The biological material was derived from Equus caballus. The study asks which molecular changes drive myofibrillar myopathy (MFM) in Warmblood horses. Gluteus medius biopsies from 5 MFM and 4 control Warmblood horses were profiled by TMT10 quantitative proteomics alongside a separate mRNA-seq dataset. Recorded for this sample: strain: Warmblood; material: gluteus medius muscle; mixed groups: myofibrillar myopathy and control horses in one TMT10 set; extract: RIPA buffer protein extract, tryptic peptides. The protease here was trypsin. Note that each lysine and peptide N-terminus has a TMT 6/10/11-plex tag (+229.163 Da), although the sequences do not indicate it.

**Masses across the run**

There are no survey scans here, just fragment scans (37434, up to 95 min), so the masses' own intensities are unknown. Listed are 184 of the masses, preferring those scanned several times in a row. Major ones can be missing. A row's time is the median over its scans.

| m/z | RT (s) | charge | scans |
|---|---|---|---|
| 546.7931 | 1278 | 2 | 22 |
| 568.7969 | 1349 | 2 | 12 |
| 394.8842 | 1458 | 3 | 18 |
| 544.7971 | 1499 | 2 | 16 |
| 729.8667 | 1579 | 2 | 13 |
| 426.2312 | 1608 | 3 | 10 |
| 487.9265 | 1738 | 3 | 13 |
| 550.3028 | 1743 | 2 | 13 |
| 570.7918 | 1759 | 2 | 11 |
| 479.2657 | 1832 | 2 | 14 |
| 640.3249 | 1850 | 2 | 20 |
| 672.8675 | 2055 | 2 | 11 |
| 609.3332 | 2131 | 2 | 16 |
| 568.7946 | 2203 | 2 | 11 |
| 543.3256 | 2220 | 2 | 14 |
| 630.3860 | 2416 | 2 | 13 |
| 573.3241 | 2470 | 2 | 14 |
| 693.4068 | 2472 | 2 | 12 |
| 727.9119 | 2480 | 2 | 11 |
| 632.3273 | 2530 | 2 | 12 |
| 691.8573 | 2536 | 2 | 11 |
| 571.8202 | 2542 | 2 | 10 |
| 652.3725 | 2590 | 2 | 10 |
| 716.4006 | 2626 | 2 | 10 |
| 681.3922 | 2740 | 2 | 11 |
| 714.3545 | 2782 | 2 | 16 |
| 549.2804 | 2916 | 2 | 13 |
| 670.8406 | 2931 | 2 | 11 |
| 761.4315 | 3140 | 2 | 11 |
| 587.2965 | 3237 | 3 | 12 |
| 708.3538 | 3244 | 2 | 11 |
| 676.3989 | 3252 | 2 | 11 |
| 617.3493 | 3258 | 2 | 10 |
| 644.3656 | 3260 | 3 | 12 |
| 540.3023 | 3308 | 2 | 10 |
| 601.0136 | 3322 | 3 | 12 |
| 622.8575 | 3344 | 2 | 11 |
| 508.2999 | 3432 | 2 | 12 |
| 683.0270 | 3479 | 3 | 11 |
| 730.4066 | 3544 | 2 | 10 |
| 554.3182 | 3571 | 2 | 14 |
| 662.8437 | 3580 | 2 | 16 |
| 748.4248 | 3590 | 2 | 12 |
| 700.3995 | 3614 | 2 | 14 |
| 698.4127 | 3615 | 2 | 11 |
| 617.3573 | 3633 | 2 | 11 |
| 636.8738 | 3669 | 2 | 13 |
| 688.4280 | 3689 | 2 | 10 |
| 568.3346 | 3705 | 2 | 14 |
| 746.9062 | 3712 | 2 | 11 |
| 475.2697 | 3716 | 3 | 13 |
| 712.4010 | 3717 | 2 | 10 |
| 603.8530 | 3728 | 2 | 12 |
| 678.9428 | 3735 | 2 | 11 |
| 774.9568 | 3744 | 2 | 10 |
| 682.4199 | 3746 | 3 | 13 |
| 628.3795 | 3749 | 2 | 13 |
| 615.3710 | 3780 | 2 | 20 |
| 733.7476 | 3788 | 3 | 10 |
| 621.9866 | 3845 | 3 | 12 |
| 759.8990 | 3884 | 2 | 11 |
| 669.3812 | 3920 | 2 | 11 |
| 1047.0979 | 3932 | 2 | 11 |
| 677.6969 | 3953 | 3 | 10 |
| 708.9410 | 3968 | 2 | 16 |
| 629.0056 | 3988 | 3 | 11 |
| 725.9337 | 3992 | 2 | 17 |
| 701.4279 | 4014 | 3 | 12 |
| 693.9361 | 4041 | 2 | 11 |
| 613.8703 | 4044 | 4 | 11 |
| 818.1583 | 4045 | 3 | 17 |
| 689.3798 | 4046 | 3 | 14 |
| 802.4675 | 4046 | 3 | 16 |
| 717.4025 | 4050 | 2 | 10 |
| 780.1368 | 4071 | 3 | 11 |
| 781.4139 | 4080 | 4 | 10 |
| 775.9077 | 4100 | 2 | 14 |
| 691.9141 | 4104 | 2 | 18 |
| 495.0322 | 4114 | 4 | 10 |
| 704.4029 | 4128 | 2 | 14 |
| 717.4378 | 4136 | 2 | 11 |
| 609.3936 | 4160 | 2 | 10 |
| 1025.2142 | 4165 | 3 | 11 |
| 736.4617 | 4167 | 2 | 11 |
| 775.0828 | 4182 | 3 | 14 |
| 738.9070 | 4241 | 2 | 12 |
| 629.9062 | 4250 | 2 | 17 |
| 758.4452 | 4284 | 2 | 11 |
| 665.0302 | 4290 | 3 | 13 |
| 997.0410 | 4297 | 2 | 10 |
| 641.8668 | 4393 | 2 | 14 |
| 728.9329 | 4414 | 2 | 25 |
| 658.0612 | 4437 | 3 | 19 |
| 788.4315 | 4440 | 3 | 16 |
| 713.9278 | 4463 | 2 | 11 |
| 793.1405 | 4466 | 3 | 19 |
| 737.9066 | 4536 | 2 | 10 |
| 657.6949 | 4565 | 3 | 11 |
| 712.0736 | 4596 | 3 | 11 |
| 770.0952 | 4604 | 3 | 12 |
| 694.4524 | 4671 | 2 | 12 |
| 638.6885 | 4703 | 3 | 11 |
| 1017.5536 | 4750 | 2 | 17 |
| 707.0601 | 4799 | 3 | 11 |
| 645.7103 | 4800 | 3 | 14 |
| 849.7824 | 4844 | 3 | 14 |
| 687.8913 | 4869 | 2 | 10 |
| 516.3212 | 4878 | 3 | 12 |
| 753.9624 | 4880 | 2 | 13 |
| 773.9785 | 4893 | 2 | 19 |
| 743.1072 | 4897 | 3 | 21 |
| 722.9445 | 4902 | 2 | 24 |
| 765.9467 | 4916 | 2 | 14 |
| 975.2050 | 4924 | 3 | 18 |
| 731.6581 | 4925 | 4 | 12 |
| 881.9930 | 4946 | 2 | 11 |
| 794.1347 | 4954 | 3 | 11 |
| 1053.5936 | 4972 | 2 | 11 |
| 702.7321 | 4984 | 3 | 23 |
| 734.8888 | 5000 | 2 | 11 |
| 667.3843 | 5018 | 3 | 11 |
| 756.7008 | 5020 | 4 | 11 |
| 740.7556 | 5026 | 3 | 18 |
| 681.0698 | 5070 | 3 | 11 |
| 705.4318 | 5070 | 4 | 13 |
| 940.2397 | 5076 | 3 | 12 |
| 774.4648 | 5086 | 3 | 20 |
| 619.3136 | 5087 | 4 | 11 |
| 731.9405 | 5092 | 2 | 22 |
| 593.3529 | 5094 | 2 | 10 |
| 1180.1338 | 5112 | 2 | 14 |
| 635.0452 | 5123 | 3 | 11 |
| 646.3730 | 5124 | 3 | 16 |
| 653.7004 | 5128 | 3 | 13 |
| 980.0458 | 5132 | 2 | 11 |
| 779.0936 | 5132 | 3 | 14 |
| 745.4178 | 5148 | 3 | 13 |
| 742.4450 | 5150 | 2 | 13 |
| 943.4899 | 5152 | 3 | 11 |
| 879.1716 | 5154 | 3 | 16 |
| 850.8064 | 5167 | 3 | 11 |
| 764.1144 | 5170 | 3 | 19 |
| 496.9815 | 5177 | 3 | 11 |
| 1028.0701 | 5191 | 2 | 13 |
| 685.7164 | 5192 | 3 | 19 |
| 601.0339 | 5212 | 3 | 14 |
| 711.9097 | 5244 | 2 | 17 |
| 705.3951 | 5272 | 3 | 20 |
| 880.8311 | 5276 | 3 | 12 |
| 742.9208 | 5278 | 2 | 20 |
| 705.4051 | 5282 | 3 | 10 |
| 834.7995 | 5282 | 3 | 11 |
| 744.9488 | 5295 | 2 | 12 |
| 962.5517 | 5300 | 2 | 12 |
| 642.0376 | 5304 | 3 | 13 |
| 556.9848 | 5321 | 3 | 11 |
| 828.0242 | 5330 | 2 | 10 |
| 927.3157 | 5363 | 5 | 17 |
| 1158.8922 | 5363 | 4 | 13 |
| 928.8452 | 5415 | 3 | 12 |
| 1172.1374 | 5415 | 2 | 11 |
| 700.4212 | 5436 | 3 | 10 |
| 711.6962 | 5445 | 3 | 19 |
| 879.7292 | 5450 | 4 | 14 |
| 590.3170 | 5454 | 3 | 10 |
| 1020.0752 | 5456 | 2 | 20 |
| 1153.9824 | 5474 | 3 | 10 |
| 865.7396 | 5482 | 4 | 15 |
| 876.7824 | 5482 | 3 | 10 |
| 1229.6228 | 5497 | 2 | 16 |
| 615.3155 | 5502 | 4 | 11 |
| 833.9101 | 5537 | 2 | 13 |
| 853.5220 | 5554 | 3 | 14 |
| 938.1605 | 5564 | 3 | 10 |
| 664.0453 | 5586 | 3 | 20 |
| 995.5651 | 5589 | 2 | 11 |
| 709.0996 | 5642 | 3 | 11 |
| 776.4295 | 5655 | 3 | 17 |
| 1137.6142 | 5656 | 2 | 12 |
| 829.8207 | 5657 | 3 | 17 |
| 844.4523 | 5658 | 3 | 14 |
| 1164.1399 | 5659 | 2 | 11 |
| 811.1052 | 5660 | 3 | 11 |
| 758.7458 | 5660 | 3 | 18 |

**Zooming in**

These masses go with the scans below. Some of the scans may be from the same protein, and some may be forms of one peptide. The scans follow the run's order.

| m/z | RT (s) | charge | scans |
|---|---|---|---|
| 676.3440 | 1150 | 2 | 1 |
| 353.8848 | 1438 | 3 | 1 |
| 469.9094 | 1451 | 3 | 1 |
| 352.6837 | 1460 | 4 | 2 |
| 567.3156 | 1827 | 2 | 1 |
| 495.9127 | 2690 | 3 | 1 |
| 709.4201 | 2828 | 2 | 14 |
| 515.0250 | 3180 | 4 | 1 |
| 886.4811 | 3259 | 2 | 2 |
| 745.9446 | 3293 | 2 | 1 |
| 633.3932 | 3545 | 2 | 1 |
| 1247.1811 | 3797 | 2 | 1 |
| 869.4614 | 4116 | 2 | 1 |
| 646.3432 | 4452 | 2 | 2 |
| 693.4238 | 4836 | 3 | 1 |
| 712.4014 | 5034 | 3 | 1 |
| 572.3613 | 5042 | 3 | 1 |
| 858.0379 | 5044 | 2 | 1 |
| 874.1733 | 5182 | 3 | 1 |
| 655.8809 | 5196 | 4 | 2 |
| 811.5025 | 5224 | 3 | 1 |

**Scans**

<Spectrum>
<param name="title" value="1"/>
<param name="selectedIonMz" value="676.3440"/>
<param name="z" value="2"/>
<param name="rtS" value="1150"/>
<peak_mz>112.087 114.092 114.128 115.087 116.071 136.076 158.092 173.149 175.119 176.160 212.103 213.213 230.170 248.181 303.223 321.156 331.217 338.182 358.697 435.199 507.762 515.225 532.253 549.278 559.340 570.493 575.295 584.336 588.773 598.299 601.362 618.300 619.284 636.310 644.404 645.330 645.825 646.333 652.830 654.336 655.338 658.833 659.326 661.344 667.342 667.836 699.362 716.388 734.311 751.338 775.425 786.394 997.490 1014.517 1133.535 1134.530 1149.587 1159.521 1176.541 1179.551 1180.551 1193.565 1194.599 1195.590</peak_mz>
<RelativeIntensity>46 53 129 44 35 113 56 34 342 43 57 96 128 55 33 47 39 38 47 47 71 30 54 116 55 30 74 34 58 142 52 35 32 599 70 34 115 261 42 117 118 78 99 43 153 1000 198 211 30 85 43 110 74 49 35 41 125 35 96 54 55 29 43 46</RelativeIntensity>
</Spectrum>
Fragment ions: 175.119 (y(1)), 338.182 (y(2)), 549.278 (y(4)), 636.310 (y(5)), 751.338 (y(6)), 331.217 (b(1)), 601.362 (b(3)), 716.388 (b(4)), 358.697 (b(4)(2+)), 1014.517 (b(7)), 507.762 (b(7)(2+)), 158.092 (y(1)-NH3), 321.156 (y(2)-NH3), 435.199 (y(3)-NH3), 532.253 (y(4)-NH3), 618.300 (y(5)-H2O), 619.284 (y(5)-NH3), 734.311 (y(6)-NH3), 584.336 (b(3)-NH3), 699.362 (b(4)-NH3), 786.394 (b(5)-NH3), 997.490 (b(7)-NH3), 303.223 (a(1)), 667.342 (parent-H2O(2+)), 667.836 (parent-NH3(2+)), 212.103 (int. PN), 112.087 (Imm-R-NH3), 136.076 (Imm-Y), 230.170 (tag ion)
Top candidate: TNRDSPNYR
ID confidence: 99%

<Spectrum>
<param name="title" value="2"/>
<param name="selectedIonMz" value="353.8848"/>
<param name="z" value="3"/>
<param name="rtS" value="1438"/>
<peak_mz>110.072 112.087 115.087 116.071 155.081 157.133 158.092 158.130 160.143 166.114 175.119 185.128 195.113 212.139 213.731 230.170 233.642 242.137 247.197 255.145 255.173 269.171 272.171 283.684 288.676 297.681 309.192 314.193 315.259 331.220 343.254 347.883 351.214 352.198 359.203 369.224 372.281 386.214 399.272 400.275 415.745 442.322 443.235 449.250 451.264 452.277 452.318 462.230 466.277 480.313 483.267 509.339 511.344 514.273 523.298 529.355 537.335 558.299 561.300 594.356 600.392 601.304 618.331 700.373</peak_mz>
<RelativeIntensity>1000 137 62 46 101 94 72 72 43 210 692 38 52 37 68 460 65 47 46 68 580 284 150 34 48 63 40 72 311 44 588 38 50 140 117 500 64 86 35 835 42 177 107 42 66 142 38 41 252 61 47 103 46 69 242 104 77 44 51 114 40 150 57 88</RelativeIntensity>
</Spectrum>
Fragment ions: 175.119 (y(1)), 331.220 (y(2)), 166.114 (y(2)(2+)), 618.331 (y(5)), 359.203 (y(6)(2+)), 343.254 (b(1)), 442.322 (b(2)), 529.355 (b(3)), 600.392 (b(4)), 158.092 (y(1)-NH3), 314.193 (y(2)-NH3), 443.235 (y(3)-NH3), 514.273 (y(4)-NH3), 601.304 (y(5)-NH3), 700.373 (y(6)-NH3), 511.344 (b(3)-H2O), 315.259 (a(1)), 347.883 (parent-H2O(3+)), 112.087 (Imm-R-NH3), 230.170 (tag ion)
Top candidate: IVSAERR
ID confidence: 99%

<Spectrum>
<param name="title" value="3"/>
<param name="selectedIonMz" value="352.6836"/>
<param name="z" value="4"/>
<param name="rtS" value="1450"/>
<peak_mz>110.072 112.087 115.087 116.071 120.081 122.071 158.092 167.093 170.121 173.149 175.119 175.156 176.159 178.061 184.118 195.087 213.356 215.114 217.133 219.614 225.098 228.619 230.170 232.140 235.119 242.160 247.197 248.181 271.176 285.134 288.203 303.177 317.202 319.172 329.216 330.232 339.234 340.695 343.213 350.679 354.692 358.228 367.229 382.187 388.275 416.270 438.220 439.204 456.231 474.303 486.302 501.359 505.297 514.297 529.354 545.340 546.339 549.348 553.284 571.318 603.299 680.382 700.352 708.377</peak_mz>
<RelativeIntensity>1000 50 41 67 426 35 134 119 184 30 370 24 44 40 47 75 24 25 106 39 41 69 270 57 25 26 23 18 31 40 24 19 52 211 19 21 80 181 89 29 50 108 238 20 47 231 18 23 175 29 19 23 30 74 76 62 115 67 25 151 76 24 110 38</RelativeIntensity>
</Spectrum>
Fragment ions: 175.119 (y(1)), 232.140 (y(2)), 319.172 (y(3)), 456.231 (y(4)), 228.619 (y(4)(2+)), 603.299 (y(5)), 700.352 (y(6)), 350.679 (y(6)(2+)), 367.229 (b(1)), 184.118 (b(1)(2+)), 514.297 (b(2)), 571.318 (b(3)), 708.377 (b(4)), 354.692 (b(4)(2+)), 158.092 (y(1)-NH3), 215.114 (y(2)-NH3), 438.220 (y(4)-H2O), 439.204 (y(4)-NH3), 219.614 (y(4)-H2O(2+)), 339.234 (a(1)), 486.302 (a(2)), 680.382 (a(4)), 167.093 (int. GH-CO), 195.087 (int. GH), 225.098 (int. HS), 235.119 (int. HP), 285.134 (int. FH), 382.187 (int. HPF), 110.072 (Imm-H), 112.087 (Imm-R-NH3), 120.081 (Imm-F), 230.170 (tag ion)
Top candidate: HFGHPFHSGR
ID confidence: 99%

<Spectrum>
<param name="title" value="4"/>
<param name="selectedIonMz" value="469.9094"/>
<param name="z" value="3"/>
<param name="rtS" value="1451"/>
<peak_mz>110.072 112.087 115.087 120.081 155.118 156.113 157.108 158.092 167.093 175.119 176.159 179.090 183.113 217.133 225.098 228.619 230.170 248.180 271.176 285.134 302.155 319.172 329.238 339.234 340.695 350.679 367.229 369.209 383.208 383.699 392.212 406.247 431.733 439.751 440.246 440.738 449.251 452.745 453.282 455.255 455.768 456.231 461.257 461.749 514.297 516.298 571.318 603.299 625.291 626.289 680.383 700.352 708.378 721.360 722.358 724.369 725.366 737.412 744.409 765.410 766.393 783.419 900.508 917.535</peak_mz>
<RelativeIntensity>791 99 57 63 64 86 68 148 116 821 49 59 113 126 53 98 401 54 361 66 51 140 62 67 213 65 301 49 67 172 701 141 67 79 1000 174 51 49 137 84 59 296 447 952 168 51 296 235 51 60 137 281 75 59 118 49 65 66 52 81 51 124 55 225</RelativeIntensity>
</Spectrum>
Same neutral mass as scan 3, at another charge and at about the same time. The peaks in common include scan 3's b(4), y(1), y(3), y(4), y(4)(2+), y(5), y(6) and y(6)(2+).
Fragment ions: 175.119 (y(1)), 319.172 (y(3)), 456.231 (y(4)), 228.619 (y(4)(2+)), 603.299 (y(5)), 302.155 (y(5)(2+)), 700.352 (y(6)), 350.679 (y(6)(2+)), 367.229 (b(1)), 514.297 (b(2)), 571.318 (b(3)), 708.378 (b(4)), 157.108 (y(1)-H2O), 158.092 (y(1)-NH3), 339.234 (a(1)), 680.383 (a(4)), 110.072 (Imm-H), 112.087 (Imm-R-NH3), 120.081 (Imm-F), 230.170 (tag ion)
Top candidate: HFGHPFHSGR
ID confidence: 99%

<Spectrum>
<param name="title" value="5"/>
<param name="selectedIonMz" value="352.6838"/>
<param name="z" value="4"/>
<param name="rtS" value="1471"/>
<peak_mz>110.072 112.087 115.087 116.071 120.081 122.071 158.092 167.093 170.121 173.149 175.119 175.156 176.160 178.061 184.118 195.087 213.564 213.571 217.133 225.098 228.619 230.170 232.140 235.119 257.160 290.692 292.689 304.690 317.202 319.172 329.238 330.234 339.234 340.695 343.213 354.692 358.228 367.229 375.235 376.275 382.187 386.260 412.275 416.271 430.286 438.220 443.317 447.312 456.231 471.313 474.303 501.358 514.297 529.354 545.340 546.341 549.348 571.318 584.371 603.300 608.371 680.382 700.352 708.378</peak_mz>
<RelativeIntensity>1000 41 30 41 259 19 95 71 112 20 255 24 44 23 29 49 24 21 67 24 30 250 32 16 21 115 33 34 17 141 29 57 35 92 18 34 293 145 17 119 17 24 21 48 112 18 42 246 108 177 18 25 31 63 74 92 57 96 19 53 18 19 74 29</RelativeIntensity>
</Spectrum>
The same neutral mass as scan 4, at another charge and at about the same time. The peaks in common include that scan's b(3), b(4), y(1), y(3), y(4), y(4)(2+), y(5) and y(6).
Fragment ions: 175.119 (y(1)), 232.140 (y(2)), 319.172 (y(3)), 456.231 (y(4)), 228.619 (y(4)(2+)), 603.300 (y(5)), 700.352 (y(6)), 367.229 (b(1)), 184.118 (b(1)(2+)), 514.297 (b(2)), 571.318 (b(3)), 708.378 (b(4)), 354.692 (b(4)(2+)), 158.092 (y(1)-NH3), 438.220 (y(4)-H2O), 339.234 (a(1)), 680.382 (a(4)), 167.093 (int. GH-CO), 195.087 (int. GH), 225.098 (int. HS), 235.119 (int. HP), 382.187 (int. HPF), 110.072 (Imm-H), 112.087 (Imm-R-NH3), 120.081 (Imm-F), 230.170 (tag ion)
Top candidate: HFGHPFHSGR
ID confidence: 99%

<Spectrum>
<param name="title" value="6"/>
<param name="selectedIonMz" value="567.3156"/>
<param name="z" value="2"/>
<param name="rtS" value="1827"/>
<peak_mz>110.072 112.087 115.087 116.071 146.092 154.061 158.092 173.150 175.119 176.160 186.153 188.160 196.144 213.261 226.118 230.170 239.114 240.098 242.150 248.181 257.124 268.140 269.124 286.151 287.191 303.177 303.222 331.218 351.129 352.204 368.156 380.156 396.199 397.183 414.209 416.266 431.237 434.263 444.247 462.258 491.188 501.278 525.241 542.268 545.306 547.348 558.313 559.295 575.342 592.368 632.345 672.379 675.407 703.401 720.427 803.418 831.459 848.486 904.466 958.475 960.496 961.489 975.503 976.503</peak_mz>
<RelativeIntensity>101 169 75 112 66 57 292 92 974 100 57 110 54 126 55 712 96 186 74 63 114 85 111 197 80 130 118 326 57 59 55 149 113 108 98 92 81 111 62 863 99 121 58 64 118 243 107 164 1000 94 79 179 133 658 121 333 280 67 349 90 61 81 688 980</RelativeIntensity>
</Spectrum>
Fragment ions: 175.119 (y(1)), 303.177 (y(2)), 431.237 (y(3)), 559.295 (y(4)), 672.379 (y(5)), 803.418 (y(6)), 331.218 (b(1)), 462.258 (b(2)), 575.342 (b(3)), 703.401 (b(4)), 831.459 (b(5)), 158.092 (y(1)-NH3), 286.151 (y(2)-NH3), 414.209 (y(3)-NH3), 542.268 (y(4)-NH3), 444.247 (b(2)-H2O), 303.222 (a(1)), 434.263 (a(2)), 547.348 (a(3)), 675.407 (a(4)), 558.313 (parent-H2O(2+)), 242.150 (int. IQ), 257.124 (int. QQ), 112.087 (Imm-R-NH3), 230.170 (tag ion)
Top candidate: TMIQQQR
ID confidence: 99%

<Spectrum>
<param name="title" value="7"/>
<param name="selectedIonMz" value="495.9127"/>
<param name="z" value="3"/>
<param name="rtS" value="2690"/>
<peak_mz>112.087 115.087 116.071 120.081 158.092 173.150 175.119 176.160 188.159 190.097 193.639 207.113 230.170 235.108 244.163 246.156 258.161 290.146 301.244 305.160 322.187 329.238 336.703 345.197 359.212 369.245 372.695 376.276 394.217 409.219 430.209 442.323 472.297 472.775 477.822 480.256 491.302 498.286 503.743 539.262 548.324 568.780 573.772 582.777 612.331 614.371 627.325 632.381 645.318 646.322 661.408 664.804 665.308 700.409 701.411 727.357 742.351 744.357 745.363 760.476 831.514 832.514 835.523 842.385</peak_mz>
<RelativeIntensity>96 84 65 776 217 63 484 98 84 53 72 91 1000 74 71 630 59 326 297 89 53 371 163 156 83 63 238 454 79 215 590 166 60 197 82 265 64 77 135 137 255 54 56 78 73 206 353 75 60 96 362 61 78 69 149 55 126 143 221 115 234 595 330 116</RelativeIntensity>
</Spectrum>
Fragment ions: 175.119 (y(1)), 322.187 (y(2)), 409.219 (y(3)), 480.256 (y(4)), 627.325 (y(5)), 742.351 (y(6)), 193.639 (b(1)(2+)), 258.161 (b(2)(2+)), 372.695 (b(4)(2+)), 430.209 (b(5)(2+)), 503.743 (b(6)(2+)), 539.262 (b(7)(2+)), 582.777 (b(8)(2+)), 158.092 (y(1)-NH3), 305.160 (y(2)-NH3), 498.286 (b(2)-NH3), 612.331 (b(3)-NH3), 727.357 (b(4)-NH3), 842.385 (b(5)-NH3), 573.772 (b(8)-H2O(2+)), 112.087 (Imm-R-NH3), 120.081 (Imm-F), 230.170 (tag ion)
Top candidate: RENDDFASFR
ID confidence: 99%

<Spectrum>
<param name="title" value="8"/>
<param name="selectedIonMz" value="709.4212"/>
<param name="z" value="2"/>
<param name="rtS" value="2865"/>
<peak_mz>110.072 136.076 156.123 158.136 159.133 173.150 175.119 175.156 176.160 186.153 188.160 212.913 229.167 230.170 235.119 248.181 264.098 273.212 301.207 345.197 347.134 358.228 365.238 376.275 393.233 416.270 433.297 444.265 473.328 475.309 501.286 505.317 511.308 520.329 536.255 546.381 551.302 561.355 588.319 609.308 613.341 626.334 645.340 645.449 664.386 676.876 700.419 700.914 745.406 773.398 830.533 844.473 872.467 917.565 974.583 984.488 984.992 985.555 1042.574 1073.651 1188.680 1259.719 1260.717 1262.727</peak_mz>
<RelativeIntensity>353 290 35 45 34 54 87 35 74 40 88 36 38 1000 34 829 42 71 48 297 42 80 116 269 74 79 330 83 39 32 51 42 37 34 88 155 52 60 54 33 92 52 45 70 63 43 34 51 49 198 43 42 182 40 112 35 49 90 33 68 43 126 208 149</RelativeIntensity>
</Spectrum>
Fragment ions: 376.275 (y(1)), 433.297 (y(2)), 546.381 (y(3)), 645.449 (y(4)), 830.533 (y(6)), 917.565 (y(7)), 974.583 (y(8)), 1073.651 (y(9)), 345.197 (b(1)), 444.265 (b(2)), 501.286 (b(3)), 588.319 (b(4)), 645.340 (b(5)), 773.398 (b(6)), 872.467 (b(7)), 985.555 (b(8)), 1042.574 (b(9)), 416.270 (a(2)), 745.406 (a(6)), 844.473 (a(7)), 700.419 (parent-H2O(2+)), 700.914 (parent-NH3(2+)), 230.170 (tag ion)
Top candidate: DVGSGQVIGK
ID confidence: 99%

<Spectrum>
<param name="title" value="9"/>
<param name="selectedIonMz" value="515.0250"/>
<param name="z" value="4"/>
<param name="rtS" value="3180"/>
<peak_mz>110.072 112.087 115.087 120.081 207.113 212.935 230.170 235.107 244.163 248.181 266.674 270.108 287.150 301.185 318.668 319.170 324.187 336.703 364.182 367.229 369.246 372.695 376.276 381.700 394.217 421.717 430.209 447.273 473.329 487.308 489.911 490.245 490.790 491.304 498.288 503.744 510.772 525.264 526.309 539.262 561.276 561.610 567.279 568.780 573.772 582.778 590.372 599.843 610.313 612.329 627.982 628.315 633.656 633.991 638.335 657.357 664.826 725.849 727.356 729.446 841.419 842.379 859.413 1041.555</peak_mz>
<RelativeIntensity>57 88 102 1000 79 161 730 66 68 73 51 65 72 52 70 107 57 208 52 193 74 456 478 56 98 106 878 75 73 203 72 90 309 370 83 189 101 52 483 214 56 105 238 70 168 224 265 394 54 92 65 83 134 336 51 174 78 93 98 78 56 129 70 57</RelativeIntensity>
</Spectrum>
Against scan 7, the neutral mass is about 571.35 Da heavier. Recurring here: that scan's b(4)(2+), b(5)(2+), b(6)(2+), b(7)(2+) and b(8)(2+).
Fragment ions: 376.276 (y(1)), 491.304 (y(2)), 590.372 (y(3)), 447.273 (y(5)(2+)), 490.790 (y(6)(2+)), 526.309 (y(7)(2+)), 599.843 (y(8)(2+)), 657.357 (y(9)(2+)), 372.695 (b(4)(2+)), 859.413 (b(5)), 430.209 (b(5)(2+)), 503.744 (b(6)(2+)), 539.262 (b(7)(2+)), 582.778 (b(8)(2+)), 489.911 (b(10)(3+)), 561.276 (b(12)(3+)), 729.446 (y(4)-NH3), 498.288 (b(2)-NH3), 612.329 (b(3)-NH3), 727.356 (b(4)-NH3), 364.182 (b(4)-NH3(2+)), 842.379 (b(5)-NH3), 573.772 (b(8)-H2O(2+)), 725.849 (b(10)-NH3(2+)), 510.772 (parent-NH3(4+)), 207.113 (int. SF-CO), 235.107 (int. SF), 112.087 (Imm-R-NH3), 120.081 (Imm-F), 230.170 (tag ion), 490.245 (b(10)(3+) 13C), 561.610 (b(12)(3+) 13C)
Top candidate: RENDDFASFRVDK
ID confidence: 99%

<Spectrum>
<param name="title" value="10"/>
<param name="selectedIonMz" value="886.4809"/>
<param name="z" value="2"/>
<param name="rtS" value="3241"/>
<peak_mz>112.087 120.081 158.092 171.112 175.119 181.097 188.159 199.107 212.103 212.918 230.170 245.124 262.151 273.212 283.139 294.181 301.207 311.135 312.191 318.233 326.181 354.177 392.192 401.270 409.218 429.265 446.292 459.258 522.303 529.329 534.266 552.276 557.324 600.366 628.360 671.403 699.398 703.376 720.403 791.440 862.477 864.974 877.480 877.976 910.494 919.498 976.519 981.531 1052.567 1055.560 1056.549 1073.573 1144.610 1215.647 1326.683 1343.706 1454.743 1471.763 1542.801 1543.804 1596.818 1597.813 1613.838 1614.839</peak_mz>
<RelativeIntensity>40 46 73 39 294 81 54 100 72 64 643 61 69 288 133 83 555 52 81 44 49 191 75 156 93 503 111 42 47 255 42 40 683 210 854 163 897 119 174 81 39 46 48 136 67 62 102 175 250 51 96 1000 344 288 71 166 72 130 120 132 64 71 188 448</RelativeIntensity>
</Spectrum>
Fragment ions: 175.119 (y(1)), 262.151 (y(2)), 409.218 (y(3)), 522.303 (y(4)), 720.403 (y(6)), 791.440 (y(7)), 862.477 (y(8)), 919.498 (y(9)), 976.519 (y(10)), 1073.573 (y(11)), 1144.610 (y(12)), 1215.647 (y(13)), 1343.706 (y(14)), 1471.763 (y(15)), 301.207 (b(1)), 429.265 (b(2)), 557.324 (b(3)), 628.360 (b(4)), 699.398 (b(5)), 910.494 (b(8)), 981.531 (b(9)), 1052.567 (b(10)), 158.092 (y(1)-NH3), 245.124 (y(2)-NH3), 392.192 (y(3)-NH3), 703.376 (y(6)-NH3), 1055.560 (y(11)-H2O), 1056.549 (y(11)-NH3), 1326.683 (y(14)-NH3), 1454.743 (y(15)-NH3), 273.212 (a(1)), 401.270 (a(2)), 529.329 (a(3)), 600.366 (a(4)), 671.403 (a(5)), 877.480 (parent-H2O(2+)), 877.976 (parent-NH3(2+)), 171.112 (int. PT-CO), 181.097 (int. PT-H2O), 199.107 (int. PT), 212.103 (int. PGG), 283.139 (int. APGG), 294.181 (int. PTI-H2O), 312.191 (int. PTI), 354.177 (int. PGGAA), 459.258 (int. PTIF), 112.087 (Imm-R-NH3), 120.081 (Imm-F), 230.170 (tag ion)
Top candidate: AQQAAPGGAAPTIFSR
ID confidence: 99%

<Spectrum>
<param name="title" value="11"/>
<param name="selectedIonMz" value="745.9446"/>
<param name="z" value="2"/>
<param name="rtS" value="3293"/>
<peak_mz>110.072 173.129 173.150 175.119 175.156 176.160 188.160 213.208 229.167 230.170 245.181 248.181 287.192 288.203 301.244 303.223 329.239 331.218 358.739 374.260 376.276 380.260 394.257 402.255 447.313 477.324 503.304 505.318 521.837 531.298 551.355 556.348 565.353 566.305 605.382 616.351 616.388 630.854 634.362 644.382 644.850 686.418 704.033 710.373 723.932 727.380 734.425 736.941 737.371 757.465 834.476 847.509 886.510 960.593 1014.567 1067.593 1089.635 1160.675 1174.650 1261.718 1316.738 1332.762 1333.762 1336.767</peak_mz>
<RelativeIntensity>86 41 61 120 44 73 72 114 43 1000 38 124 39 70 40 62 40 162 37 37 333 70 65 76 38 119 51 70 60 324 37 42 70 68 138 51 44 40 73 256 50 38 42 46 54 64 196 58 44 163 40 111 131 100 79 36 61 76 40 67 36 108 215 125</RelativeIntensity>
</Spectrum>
Fragment ions: 376.276 (y(1)), 477.324 (y(2)), 605.382 (y(3)), 734.425 (y(4)), 847.509 (y(5)), 960.593 (y(6)), 1089.635 (y(7)), 1160.675 (y(8)), 331.218 (b(1)), 402.255 (b(2)), 531.298 (b(3)), 644.382 (b(4)), 757.465 (b(5)), 886.510 (b(6)), 1014.567 (b(7)), 303.223 (a(1)), 374.260 (a(2)), 503.304 (a(3)), 616.388 (a(4)), 736.941 (parent-H2O(2+)), 230.170 (tag ion)
Top candidate: TAELIEQTK
ID confidence: 99%

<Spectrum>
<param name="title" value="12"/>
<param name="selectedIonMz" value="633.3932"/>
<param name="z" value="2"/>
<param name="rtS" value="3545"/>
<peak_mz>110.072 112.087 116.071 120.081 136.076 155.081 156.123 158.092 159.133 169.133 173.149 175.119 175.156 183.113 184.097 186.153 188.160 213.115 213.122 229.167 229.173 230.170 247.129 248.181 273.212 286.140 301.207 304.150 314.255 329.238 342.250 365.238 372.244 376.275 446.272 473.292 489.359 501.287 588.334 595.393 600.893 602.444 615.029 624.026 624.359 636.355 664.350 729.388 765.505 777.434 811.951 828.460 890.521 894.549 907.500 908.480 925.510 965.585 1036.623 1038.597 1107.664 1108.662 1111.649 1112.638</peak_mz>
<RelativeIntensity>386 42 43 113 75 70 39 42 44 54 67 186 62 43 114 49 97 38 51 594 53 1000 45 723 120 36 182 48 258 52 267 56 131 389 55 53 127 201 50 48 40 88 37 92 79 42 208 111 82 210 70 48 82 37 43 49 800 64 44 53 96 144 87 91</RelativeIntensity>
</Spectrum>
Fragment ions: 376.275 (y(1)), 489.359 (y(2)), 602.444 (y(3)), 765.505 (y(4)), 894.549 (y(5)), 965.585 (y(6)), 301.207 (b(1)), 372.244 (b(2)), 501.287 (b(3)), 664.350 (b(4)), 777.434 (b(5)), 890.521 (b(6)), 273.212 (a(1)), 473.292 (a(3)), 636.355 (a(4)), 136.076 (Imm-Y), 230.170 (tag ion)
Top candidate: AAEYLIK
ID confidence: 99%
Likely co-fragmented peptide: IPVGPETLGR (2+, m/z 634.38): 175.119 (y(1)), 446.272 (y(4)), 729.388 (y(7)), 828.460 (y(8)), 925.510 (y(9)), 1036.623 (b(8))

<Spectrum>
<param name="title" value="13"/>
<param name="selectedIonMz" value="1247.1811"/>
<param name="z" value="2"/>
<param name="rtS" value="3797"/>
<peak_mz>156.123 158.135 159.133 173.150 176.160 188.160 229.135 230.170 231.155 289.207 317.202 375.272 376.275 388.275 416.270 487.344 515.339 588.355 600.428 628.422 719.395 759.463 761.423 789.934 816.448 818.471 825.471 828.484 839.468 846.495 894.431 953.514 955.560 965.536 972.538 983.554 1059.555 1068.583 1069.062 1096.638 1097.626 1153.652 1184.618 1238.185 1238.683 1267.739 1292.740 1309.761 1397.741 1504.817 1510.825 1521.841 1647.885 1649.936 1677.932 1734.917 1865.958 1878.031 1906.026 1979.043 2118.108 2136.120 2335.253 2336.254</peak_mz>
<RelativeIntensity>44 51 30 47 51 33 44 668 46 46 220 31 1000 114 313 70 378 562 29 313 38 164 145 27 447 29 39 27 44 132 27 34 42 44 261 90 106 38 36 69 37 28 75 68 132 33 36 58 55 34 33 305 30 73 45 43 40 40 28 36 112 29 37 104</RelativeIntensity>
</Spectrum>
Fragment ions: 376.275 (y(1)), 588.355 (y(3)), 719.395 (y(4)), 816.448 (y(5)), 972.538 (y(7)), 1184.618 (y(9)), 1397.741 (y(11)), 1510.825 (y(12)), 1647.885 (y(13)), 1734.917 (y(14)), 1865.958 (y(15)), 1979.043 (y(16)), 317.202 (b(1)), 416.270 (b(2)), 515.339 (b(3)), 628.422 (b(4)), 759.463 (b(5)), 846.495 (b(6)), 983.554 (b(7)), 1096.638 (b(8)), 1153.652 (b(9)), 1309.761 (b(10)), 1521.841 (b(12)), 761.423 (b(12)(2+)), 789.934 (b(13)(2+)), 1677.932 (b(14)), 839.468 (b(14)(2+)), 1906.026 (b(16)), 953.514 (b(16)(2+)), 2118.108 (b(18)), 1059.555 (b(18)(2+)), 828.484 (b(6)-H2O), 965.536 (b(7)-H2O), 1292.740 (b(10)-NH3), 1504.817 (b(12)-NH3), 289.207 (a(1)), 388.275 (a(2)), 487.344 (a(3)), 600.428 (a(4)), 955.560 (a(7)), 1649.936 (a(14)), 1878.031 (a(16)), 1238.185 (parent-H2O(2+)), 1238.683 (parent-NH3(2+)), 230.170 (tag ion), 1097.626 (b(8) 13C)
Top candidate: SVVLMSHLGRPDGVPMPDK
ID confidence: 95%

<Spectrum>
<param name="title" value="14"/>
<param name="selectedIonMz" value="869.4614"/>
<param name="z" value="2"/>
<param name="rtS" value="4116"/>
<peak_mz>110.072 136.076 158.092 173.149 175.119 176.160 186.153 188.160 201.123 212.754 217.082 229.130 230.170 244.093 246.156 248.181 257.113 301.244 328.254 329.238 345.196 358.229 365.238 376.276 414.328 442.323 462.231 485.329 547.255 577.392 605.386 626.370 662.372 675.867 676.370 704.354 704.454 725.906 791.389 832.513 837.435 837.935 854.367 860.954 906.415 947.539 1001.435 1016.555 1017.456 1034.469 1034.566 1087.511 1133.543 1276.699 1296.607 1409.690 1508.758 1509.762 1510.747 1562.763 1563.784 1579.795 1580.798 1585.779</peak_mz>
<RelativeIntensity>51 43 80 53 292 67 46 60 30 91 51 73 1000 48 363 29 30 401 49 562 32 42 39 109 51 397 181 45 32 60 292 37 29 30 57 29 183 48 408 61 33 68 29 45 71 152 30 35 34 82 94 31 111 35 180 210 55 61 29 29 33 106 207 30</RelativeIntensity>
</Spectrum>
Fragment ions: 175.119 (y(1)), 246.156 (y(2)), 462.231 (y(4)), 704.354 (y(6)), 791.389 (y(7)), 906.415 (y(8)), 1034.469 (y(9)), 1133.543 (y(10)), 1296.607 (y(11)), 1409.690 (y(12)), 329.238 (b(1)), 442.323 (b(2)), 605.386 (b(3)), 704.454 (b(4)), 832.513 (b(5)), 947.539 (b(6)), 1034.566 (b(7)), 1276.699 (b(9)), 158.092 (y(1)-NH3), 229.130 (y(2)-NH3), 1017.456 (y(9)-NH3), 1016.555 (b(7)-H2O), 301.244 (a(1)), 414.328 (a(2)), 577.392 (a(3)), 860.954 (parent-NH3(2+)), 201.123 (int. SL), 217.082 (int. ES), 244.093 (int. QD), 136.076 (Imm-Y), 230.170 (tag ion)
Top candidate: VLYVQDSLESEAR
ID confidence: 99%

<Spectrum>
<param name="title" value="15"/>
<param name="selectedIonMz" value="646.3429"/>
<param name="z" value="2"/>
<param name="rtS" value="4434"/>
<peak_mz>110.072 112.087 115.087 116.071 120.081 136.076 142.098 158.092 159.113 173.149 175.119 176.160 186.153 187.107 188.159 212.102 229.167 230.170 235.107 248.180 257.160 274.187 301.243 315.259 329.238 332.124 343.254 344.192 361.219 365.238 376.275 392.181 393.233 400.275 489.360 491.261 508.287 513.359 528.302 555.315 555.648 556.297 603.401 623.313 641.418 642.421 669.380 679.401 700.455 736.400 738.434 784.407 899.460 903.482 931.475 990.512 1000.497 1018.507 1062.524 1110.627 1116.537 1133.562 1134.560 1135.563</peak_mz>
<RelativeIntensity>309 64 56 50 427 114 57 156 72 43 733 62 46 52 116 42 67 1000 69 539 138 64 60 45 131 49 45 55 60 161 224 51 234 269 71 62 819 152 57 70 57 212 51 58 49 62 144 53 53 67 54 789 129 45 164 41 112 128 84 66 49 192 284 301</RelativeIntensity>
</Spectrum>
Fragment ions: 175.119 (y(1)), 274.187 (y(2)), 361.219 (y(3)), 508.287 (y(4)), 623.313 (y(5)), 736.400 (y(6)), 899.460 (y(7)), 393.233 (b(1)), 556.297 (b(2)), 669.380 (b(3)), 784.407 (b(4)), 931.475 (b(5)), 1018.507 (b(6)), 158.092 (y(1)-NH3), 257.160 (y(2)-NH3), 344.192 (y(3)-NH3), 491.261 (y(4)-NH3), 1000.497 (b(6)-H2O), 365.238 (a(1)), 528.302 (a(2)), 903.482 (a(5)), 990.512 (a(6)), 159.113 (int. SV-CO), 187.107 (int. SV), 235.107 (int. FS), 392.181 (int. YLD), 112.087 (Imm-R-NH3), 120.081 (Imm-F), 136.076 (Imm-Y), 230.170 (tag ion)
Top candidate: YYLDFSVR
ID confidence: 99%

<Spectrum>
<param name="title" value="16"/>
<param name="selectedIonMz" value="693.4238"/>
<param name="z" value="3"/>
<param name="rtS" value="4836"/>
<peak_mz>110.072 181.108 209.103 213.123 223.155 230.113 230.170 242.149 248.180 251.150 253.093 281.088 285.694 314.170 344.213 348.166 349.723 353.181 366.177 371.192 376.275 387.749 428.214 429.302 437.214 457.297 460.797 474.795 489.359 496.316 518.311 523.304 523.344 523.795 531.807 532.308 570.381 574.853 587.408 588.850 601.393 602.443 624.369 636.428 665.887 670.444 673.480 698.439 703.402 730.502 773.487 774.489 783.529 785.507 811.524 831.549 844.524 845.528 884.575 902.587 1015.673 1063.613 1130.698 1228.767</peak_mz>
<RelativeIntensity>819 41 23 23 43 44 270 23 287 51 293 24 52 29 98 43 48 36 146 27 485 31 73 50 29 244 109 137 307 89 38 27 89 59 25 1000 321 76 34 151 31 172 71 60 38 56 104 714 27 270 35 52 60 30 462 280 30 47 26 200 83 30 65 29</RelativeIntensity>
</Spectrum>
Fragment ions: 376.275 (y(1)), 489.359 (y(2)), 602.443 (y(3)), 673.480 (y(4)), 730.502 (y(5)), 831.549 (y(6)), 902.587 (y(7)), 1015.673 (y(8)), 1130.698 (y(9)), 344.213 (b(1)), 457.297 (b(2)), 570.381 (b(3)), 698.439 (b(4)), 811.524 (b(5)), 474.795 (b(6)(2+)), 1063.613 (b(7)), 532.308 (b(7)(2+)), 588.850 (b(8)(2+)), 624.369 (b(9)(2+)), 703.402 (b(11)(2+)), 884.575 (y(7)-H2O), 523.304 (b(7)-H2O(2+)), 523.795 (b(7)-NH3(2+)), 665.887 (b(10)-H2O(2+)), 429.302 (a(2)), 670.444 (a(4)), 783.529 (a(5)), 223.155 (int. LH-CO), 230.113 (int. ATG), 242.149 (int. LQ), 251.150 (int. LH), 253.093 (int. HD), 366.177 (int. LHD), 437.214 (int. HDLA), 110.072 (Imm-H), 230.170 (tag ion)
Top candidate: NILQLHDLATGALLK
ID confidence: 99%

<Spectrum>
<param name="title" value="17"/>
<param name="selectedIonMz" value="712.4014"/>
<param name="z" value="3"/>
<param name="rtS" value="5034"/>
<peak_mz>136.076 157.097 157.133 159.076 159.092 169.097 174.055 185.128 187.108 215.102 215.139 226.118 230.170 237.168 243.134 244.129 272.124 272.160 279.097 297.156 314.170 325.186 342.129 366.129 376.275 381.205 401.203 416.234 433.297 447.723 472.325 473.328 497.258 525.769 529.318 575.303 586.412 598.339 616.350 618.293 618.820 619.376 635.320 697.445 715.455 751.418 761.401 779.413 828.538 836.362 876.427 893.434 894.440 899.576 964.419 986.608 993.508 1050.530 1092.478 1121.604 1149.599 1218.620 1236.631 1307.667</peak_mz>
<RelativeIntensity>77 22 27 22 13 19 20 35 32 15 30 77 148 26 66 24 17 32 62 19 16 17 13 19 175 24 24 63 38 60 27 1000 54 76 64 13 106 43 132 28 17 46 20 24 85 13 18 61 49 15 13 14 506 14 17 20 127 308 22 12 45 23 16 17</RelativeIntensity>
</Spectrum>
Fragment ions: 376.275 (y(1)), 473.328 (y(2)), 237.168 (y(2)(2+)), 586.412 (y(3)), 715.455 (y(4)), 828.538 (y(5)), 899.576 (y(6)), 986.608 (y(7)), 416.234 (b(2)), 529.318 (b(3)), 616.350 (b(4)), 779.413 (b(5)), 894.440 (b(6)), 993.508 (b(7)), 1050.530 (b(8)), 1149.599 (b(9)), 1236.631 (b(10)), 1307.667 (b(11)), 697.445 (y(4)-H2O), 598.339 (b(4)-H2O), 761.401 (b(5)-H2O), 876.427 (b(6)-H2O), 1218.620 (b(10)-H2O), 751.418 (a(5)), 1121.604 (a(9)), 157.097 (int. VG), 157.133 (int. AL-CO), 159.076 (int. SA), 169.097 (int. VS-H2O), 185.128 (int. AL), 187.108 (int. VS), 215.102 (int. DV), 215.139 (int. LE-CO), 226.118 (int. GVS-H2O), 243.134 (int. LE), 244.129 (int. GVS), 272.124 (int. DVG), 272.160 (int. SAL), 279.097 (int. YD), 314.170 (int. ALE), 366.129 (int. SYD), 401.203 (int. SALE), 136.076 (Imm-Y), 230.170 (tag ion)
Top candidate: ADLSYDVGVSALEIPK
ID confidence: 99%

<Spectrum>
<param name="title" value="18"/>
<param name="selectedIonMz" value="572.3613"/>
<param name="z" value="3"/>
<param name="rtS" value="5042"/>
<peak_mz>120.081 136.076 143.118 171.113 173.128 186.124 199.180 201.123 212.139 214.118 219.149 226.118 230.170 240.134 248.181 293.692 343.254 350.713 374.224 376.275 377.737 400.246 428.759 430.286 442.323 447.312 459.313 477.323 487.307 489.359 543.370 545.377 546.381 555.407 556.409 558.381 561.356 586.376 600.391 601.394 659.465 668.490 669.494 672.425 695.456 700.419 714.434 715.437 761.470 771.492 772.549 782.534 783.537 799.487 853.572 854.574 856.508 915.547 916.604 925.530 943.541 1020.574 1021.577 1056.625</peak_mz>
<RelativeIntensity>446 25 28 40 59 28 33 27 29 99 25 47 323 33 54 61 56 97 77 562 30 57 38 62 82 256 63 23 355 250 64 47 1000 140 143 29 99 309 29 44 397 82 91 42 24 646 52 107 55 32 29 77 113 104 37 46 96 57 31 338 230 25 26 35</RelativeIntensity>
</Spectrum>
Fragment ions: 376.275 (y(1)), 489.359 (y(2)), 546.381 (y(3)), 659.465 (y(4)), 772.549 (y(5)), 916.604 (y(7)), 374.224 (b(2)), 487.307 (b(3)), 586.376 (b(4)), 700.419 (b(5)), 799.487 (b(6)), 856.508 (b(7)), 943.541 (b(8)), 1056.625 (b(9)), 925.530 (b(8)-H2O), 459.313 (a(3)), 558.381 (a(4)), 672.425 (a(5)), 771.492 (a(6)), 915.547 (a(8)), 143.118 (int. IG-CO), 171.113 (int. IG), 173.128 (int. SI-CO), 186.124 (int. VN-CO), 201.123 (int. SI), 214.118 (int. VN), 230.170 (tag ion)
Top candidate: GSIVNVGSIIGLK
ID confidence: 99%

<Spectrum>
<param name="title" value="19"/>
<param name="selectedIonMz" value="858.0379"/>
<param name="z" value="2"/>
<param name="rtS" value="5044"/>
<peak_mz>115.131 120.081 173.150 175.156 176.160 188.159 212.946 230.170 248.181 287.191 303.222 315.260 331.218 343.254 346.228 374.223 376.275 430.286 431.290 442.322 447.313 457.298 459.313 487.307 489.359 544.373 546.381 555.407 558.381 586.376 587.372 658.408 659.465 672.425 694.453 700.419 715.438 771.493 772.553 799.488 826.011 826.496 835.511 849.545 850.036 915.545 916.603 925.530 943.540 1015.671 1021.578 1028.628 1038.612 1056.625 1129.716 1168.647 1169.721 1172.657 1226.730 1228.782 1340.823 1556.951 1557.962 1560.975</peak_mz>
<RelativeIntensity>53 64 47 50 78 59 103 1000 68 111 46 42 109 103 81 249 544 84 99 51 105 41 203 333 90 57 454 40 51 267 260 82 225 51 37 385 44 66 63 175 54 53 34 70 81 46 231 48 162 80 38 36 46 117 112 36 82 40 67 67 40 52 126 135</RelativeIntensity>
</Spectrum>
The same neutral mass as scan 18, in a different charge state and at about the same time. The peaks in common include that scan's b(8), b(9), y(1), y(2), y(3), y(4), y(5) and y(7).
Fragment ions: 376.275 (y(1)), 489.359 (y(2)), 546.381 (y(3)), 659.465 (y(4)), 772.553 (y(5)), 916.603 (y(7)), 1015.671 (y(8)), 1129.716 (y(9)), 1228.782 (y(10)), 287.191 (b(1)), 374.223 (b(2)), 487.307 (b(3)), 586.376 (b(4)), 700.419 (b(5)), 799.488 (b(6)), 943.540 (b(8)), 1056.625 (b(9)), 1226.730 (b(11)), 925.530 (b(8)-H2O), 1038.612 (b(9)-H2O), 346.228 (a(2)), 459.313 (a(3)), 558.381 (a(4)), 672.425 (a(5)), 771.493 (a(6)), 915.545 (a(8)), 1028.628 (a(9)), 230.170 (tag ion)
Top candidate: GSIVNVGSIIGLK
ID confidence: 99%

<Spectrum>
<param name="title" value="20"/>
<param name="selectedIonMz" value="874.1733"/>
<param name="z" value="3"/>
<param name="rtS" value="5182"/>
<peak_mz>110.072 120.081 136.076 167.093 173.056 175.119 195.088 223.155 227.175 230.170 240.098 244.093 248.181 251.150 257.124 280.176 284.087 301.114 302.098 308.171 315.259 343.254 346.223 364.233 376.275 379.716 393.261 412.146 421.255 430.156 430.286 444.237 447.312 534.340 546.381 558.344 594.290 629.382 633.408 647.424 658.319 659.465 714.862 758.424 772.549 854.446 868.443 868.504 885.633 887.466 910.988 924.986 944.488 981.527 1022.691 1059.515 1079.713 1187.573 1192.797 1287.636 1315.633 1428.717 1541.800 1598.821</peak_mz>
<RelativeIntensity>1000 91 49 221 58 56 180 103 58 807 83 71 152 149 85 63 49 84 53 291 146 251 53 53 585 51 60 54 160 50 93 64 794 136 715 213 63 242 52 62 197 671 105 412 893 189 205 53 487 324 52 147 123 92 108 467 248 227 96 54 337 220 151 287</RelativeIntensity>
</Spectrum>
Fragment ions: 376.275 (y(1)), 447.312 (y(2)), 546.381 (y(3)), 659.465 (y(4)), 772.549 (y(5)), 885.633 (y(6)), 1022.691 (y(7)), 1079.713 (y(8)), 1192.797 (y(9)), 343.254 (b(1)), 430.286 (b(2)), 558.344 (b(3)), 629.382 (b(4)), 758.424 (b(5)), 887.466 (b(6)), 944.488 (b(7)), 1059.515 (b(8)), 1187.573 (b(9)), 1315.633 (b(10)), 1428.717 (b(11)), 1541.800 (b(12)), 1598.821 (b(13)), 868.443 (b(14)(2+)), 924.986 (b(15)(2+)), 981.527 (b(16)(2+)), 315.259 (a(1)), 1287.636 (a(10)), 868.504 (parent-NH3(3+)), 167.093 (int. GH-CO), 173.056 (int. GD), 195.088 (int. GH), 223.155 (int. HL-CO), 227.175 (int. LL), 244.093 (int. DQ), 251.150 (int. HL), 257.124 (int. QQ), 284.087 (int. EGD-H2O), 301.114 (int. GDQ), 302.098 (int. EGD), 308.171 (int. LGH), 364.233 (int. HLL), 421.255 (int. LLGH), 430.156 (int. EGDQ), 110.072 (Imm-H), 230.170 (tag ion)
Top candidate: ISQAEEGDQQLLGHLLLVAK
ID confidence: 99%

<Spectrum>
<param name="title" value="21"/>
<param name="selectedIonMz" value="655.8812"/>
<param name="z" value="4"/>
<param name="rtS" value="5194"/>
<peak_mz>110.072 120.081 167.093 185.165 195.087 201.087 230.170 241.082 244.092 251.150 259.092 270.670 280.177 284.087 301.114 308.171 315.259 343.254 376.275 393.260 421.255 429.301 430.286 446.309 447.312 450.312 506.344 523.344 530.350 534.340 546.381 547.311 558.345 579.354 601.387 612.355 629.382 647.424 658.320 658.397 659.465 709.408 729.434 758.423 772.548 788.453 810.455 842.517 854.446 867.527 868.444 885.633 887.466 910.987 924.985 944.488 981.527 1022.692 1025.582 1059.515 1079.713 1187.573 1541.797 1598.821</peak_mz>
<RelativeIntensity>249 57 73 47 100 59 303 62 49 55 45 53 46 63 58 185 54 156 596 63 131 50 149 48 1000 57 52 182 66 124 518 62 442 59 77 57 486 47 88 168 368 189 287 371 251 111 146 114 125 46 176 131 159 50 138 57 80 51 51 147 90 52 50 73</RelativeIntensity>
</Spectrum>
The same neutral mass as scan 20, at another charge and at about the same time. Shared peaks include scan 20's y(1), y(2), y(3), y(4), y(5), y(6), y(7) and y(8).
Fragment ions: 376.275 (y(1)), 447.312 (y(2)), 546.381 (y(3)), 659.465 (y(4)), 772.548 (y(5)), 885.633 (y(6)), 1022.692 (y(7)), 1079.713 (y(8)), 867.527 (y(14)(2+)), 343.254 (b(1)), 430.286 (b(2)), 558.345 (b(3)), 629.382 (b(4)), 758.423 (b(5)), 887.466 (b(6)), 944.488 (b(7)), 1059.515 (b(8)), 1187.573 (b(9)), 1541.797 (b(12)), 1598.821 (b(13)), 868.444 (b(14)(2+)), 924.985 (b(15)(2+)), 981.527 (b(16)(2+)), 429.301 (y(2)-H2O), 612.355 (b(4)-NH3), 315.259 (a(1)), 530.350 (a(3)), 601.387 (a(4)), 167.093 (int. GH-CO), 195.087 (int. GH), 201.087 (int. AE), 241.082 (int. EE-H2O), 244.092 (int. DQ), 251.150 (int. HL), 259.092 (int. EE), 301.114 (int. GDQ), 308.171 (int. LGH), 421.255 (int. LLGH), 110.072 (Imm-H), 230.170 (tag ion)
Top candidate: ISQAEEGDQQLLGHLLLVAK
ID confidence: 99%
Likely co-fragmented peptide: LSVEALNSLTGEFK (3+, m/z 656.04): 523.344 (y(2)), 658.397 (b(4)), 709.408 (y(4)), 729.434 (b(5)), 810.455 (y(5)), 842.517 (b(6))

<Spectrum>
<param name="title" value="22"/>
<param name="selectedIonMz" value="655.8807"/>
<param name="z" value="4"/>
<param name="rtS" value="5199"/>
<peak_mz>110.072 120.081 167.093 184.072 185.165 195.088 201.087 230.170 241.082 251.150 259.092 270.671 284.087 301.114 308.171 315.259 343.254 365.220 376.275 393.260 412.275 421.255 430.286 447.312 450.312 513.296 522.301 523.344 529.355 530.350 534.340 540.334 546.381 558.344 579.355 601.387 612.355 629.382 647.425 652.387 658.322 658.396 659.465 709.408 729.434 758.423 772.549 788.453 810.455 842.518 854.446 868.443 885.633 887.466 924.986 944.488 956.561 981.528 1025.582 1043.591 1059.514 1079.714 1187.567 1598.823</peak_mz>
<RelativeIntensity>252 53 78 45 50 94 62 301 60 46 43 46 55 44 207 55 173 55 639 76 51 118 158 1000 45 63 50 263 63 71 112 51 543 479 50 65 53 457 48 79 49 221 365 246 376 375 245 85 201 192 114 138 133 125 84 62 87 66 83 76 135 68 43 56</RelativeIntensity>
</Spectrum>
The same precursor as scan 21 and at about the same time. Recurring here: scan 21's b(16)(2+), y(1), y(2), y(3), y(4), y(5), y(6) and y(8).
Fragment ions: 376.275 (y(1)), 447.312 (y(2)), 546.381 (y(3)), 659.465 (y(4)), 772.549 (y(5)), 885.633 (y(6)), 1079.714 (y(8)), 343.254 (b(1)), 430.286 (b(2)), 558.344 (b(3)), 629.382 (b(4)), 758.423 (b(5)), 887.466 (b(6)), 944.488 (b(7)), 1059.514 (b(8)), 1187.567 (b(9)), 1598.823 (b(13)), 868.443 (b(14)(2+)), 924.986 (b(15)(2+)), 981.528 (b(16)(2+)), 529.355 (y(3)-NH3), 412.275 (b(2)-H2O), 540.334 (b(3)-H2O), 612.355 (b(4)-NH3), 315.259 (a(1)), 530.350 (a(3)), 601.387 (a(4)), 167.093 (int. GH-CO), 195.088 (int. GH), 201.087 (int. AE), 241.082 (int. EE-H2O), 251.150 (int. HL), 259.092 (int. EE), 301.114 (int. GDQ), 308.171 (int. LGH), 421.255 (int. LLGH), 110.072 (Imm-H), 230.170 (tag ion)
Top candidate: ISQAEEGDQQLLGHLLLVAK
ID confidence: 99%
Likely co-fragmented peptide: LSVEALNSLTGEFK (3+, m/z 656.04): 523.344 (y(2)), 652.387 (y(3)), 658.396 (b(4)), 709.408 (y(4)), 729.434 (b(5)), 810.455 (y(5)), 842.518 (b(6)), 956.561 (b(7)), 1043.591 (b(8))

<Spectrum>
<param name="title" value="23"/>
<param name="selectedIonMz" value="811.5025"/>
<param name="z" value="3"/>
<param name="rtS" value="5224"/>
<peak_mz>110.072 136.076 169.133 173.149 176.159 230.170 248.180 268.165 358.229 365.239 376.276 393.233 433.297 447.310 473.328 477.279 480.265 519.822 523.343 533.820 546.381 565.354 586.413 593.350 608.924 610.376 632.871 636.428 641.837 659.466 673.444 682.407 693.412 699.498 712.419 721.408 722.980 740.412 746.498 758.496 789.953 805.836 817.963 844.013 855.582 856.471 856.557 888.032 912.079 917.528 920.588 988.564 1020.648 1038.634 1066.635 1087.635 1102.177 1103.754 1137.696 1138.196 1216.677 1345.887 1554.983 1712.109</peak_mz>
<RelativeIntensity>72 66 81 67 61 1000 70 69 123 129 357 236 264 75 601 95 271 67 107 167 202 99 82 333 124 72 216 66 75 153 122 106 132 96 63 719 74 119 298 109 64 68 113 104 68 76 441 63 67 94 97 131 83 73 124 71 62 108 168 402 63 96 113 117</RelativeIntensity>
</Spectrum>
Fragment ions: 376.276 (y(1)), 433.297 (y(2)), 546.381 (y(3)), 659.466 (y(4)), 746.498 (y(5)), 1103.754 (y(6)), 608.924 (y(7)(2+)), 1345.887 (y(8)), 673.444 (y(8)(2+)), 722.980 (y(9)(2+)), 758.496 (y(10)(2+)), 1712.109 (y(12)), 856.557 (y(12)(2+)), 920.588 (y(13)(2+)), 1020.648 (y(15)(2+)), 393.233 (b(1)), 480.265 (b(2)), 593.350 (b(3)), 721.408 (b(4)), 917.528 (b(6)), 988.564 (b(7)), 1087.635 (b(8)), 1216.677 (b(9)), 844.013 (b(11)(2+)), 912.079 (y(13)-NH3(2+)), 365.239 (a(1)), 565.354 (a(3)), 693.412 (a(4)), 805.836 (parent-NH3(3+)), 268.165 (int. PVA), 136.076 (Imm-Y), 230.170 (tag ion)
Top candidate: YSLQPVAVELKSLLGK
ID confidence: 99%

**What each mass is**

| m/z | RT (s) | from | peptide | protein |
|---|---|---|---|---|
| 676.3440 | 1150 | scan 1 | TNRDSPNYR | PREP |
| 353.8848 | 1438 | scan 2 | IVSAERR | CAVIN2 |
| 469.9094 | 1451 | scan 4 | HFGHPFHSGR | hrg |
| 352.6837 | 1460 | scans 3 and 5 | HFGHPFHSGR | hrg |
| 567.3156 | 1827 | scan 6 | TMIQQQR | CBR4 |
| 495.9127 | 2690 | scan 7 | RENDDFASFR | hrg |
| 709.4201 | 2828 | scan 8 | DVGSGQVIGK | THOP1 |
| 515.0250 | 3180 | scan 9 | RENDDFASFRVDK | hrg |
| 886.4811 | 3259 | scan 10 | AQQAAPGGAAPTIFSR | HINT2 |
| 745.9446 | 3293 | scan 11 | TAELIEQTK | THOP1 |
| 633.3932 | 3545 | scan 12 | AAEYLIK | PREP |
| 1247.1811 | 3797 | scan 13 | SVVLMSHLGRPDGVPMPDK | a variant or close relative of PGK1 |
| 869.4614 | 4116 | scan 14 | VLYVQDSLESEAR | PREP |
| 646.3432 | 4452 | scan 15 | YYLDFSVR | hrg |
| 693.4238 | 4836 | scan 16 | NILQLHDLATGALLK | PREP |
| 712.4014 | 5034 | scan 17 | ADLSYDVGVSALEIPK | hrg |
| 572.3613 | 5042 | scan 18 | GSIVNVGSIIGLK | CBR4 |
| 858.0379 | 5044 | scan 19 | GSIVNVGSIIGLK | CBR4 |
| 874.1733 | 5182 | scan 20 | ISQAEEGDQQLLGHLLLVAK | HINT2 |
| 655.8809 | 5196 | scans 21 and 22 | ISQAEEGDQQLLGHLLLVAK | HINT2 |
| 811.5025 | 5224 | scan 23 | YSLQPVAVELKSLLGK | PGK1 |

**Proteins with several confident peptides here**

- Scans 1, 12, 14 and 16: 4 peptides of Prolyl endopeptidase (PREP, F6YNM7). These scans cover residues 92-104, 297-305, 352-366 and 526-532 of its 703 residues.
- Scans 3, 4, 5, 7, 9, 15 and 17: 5 peptides of Histidine-rich glycoprotein (hrg, A0A915VF08). These scans cover residues 170-182, 197-204, 223-238 and 261-270 of its 509 residues.
- Scans 6, 18 and 19: 2 peptides of 3-oxoacyl-[acyl-carrier-protein] reductase (CBR4, F6XFP1). These scans cover residues 121-140 of its 237 residues.
- Scans 8 and 11: 2 peptides of Thimet oligopeptidase (THOP1, A0A9L0TP23). These scans cover residues 69-77 and 433-442 of its 719 residues.
- Scans 10, 20, 21 and 22: 2 peptides of Histidine triad nucleotide binding protein 2 (HINT2, A0A9L0R5T6). These scans cover residues 33-48 and 90-109 of its 153 residues.
- Scans 13 and 23: 2 peptides of Phosphoglycerate kinase 1 (PGK1, P00559) or of its close relatives.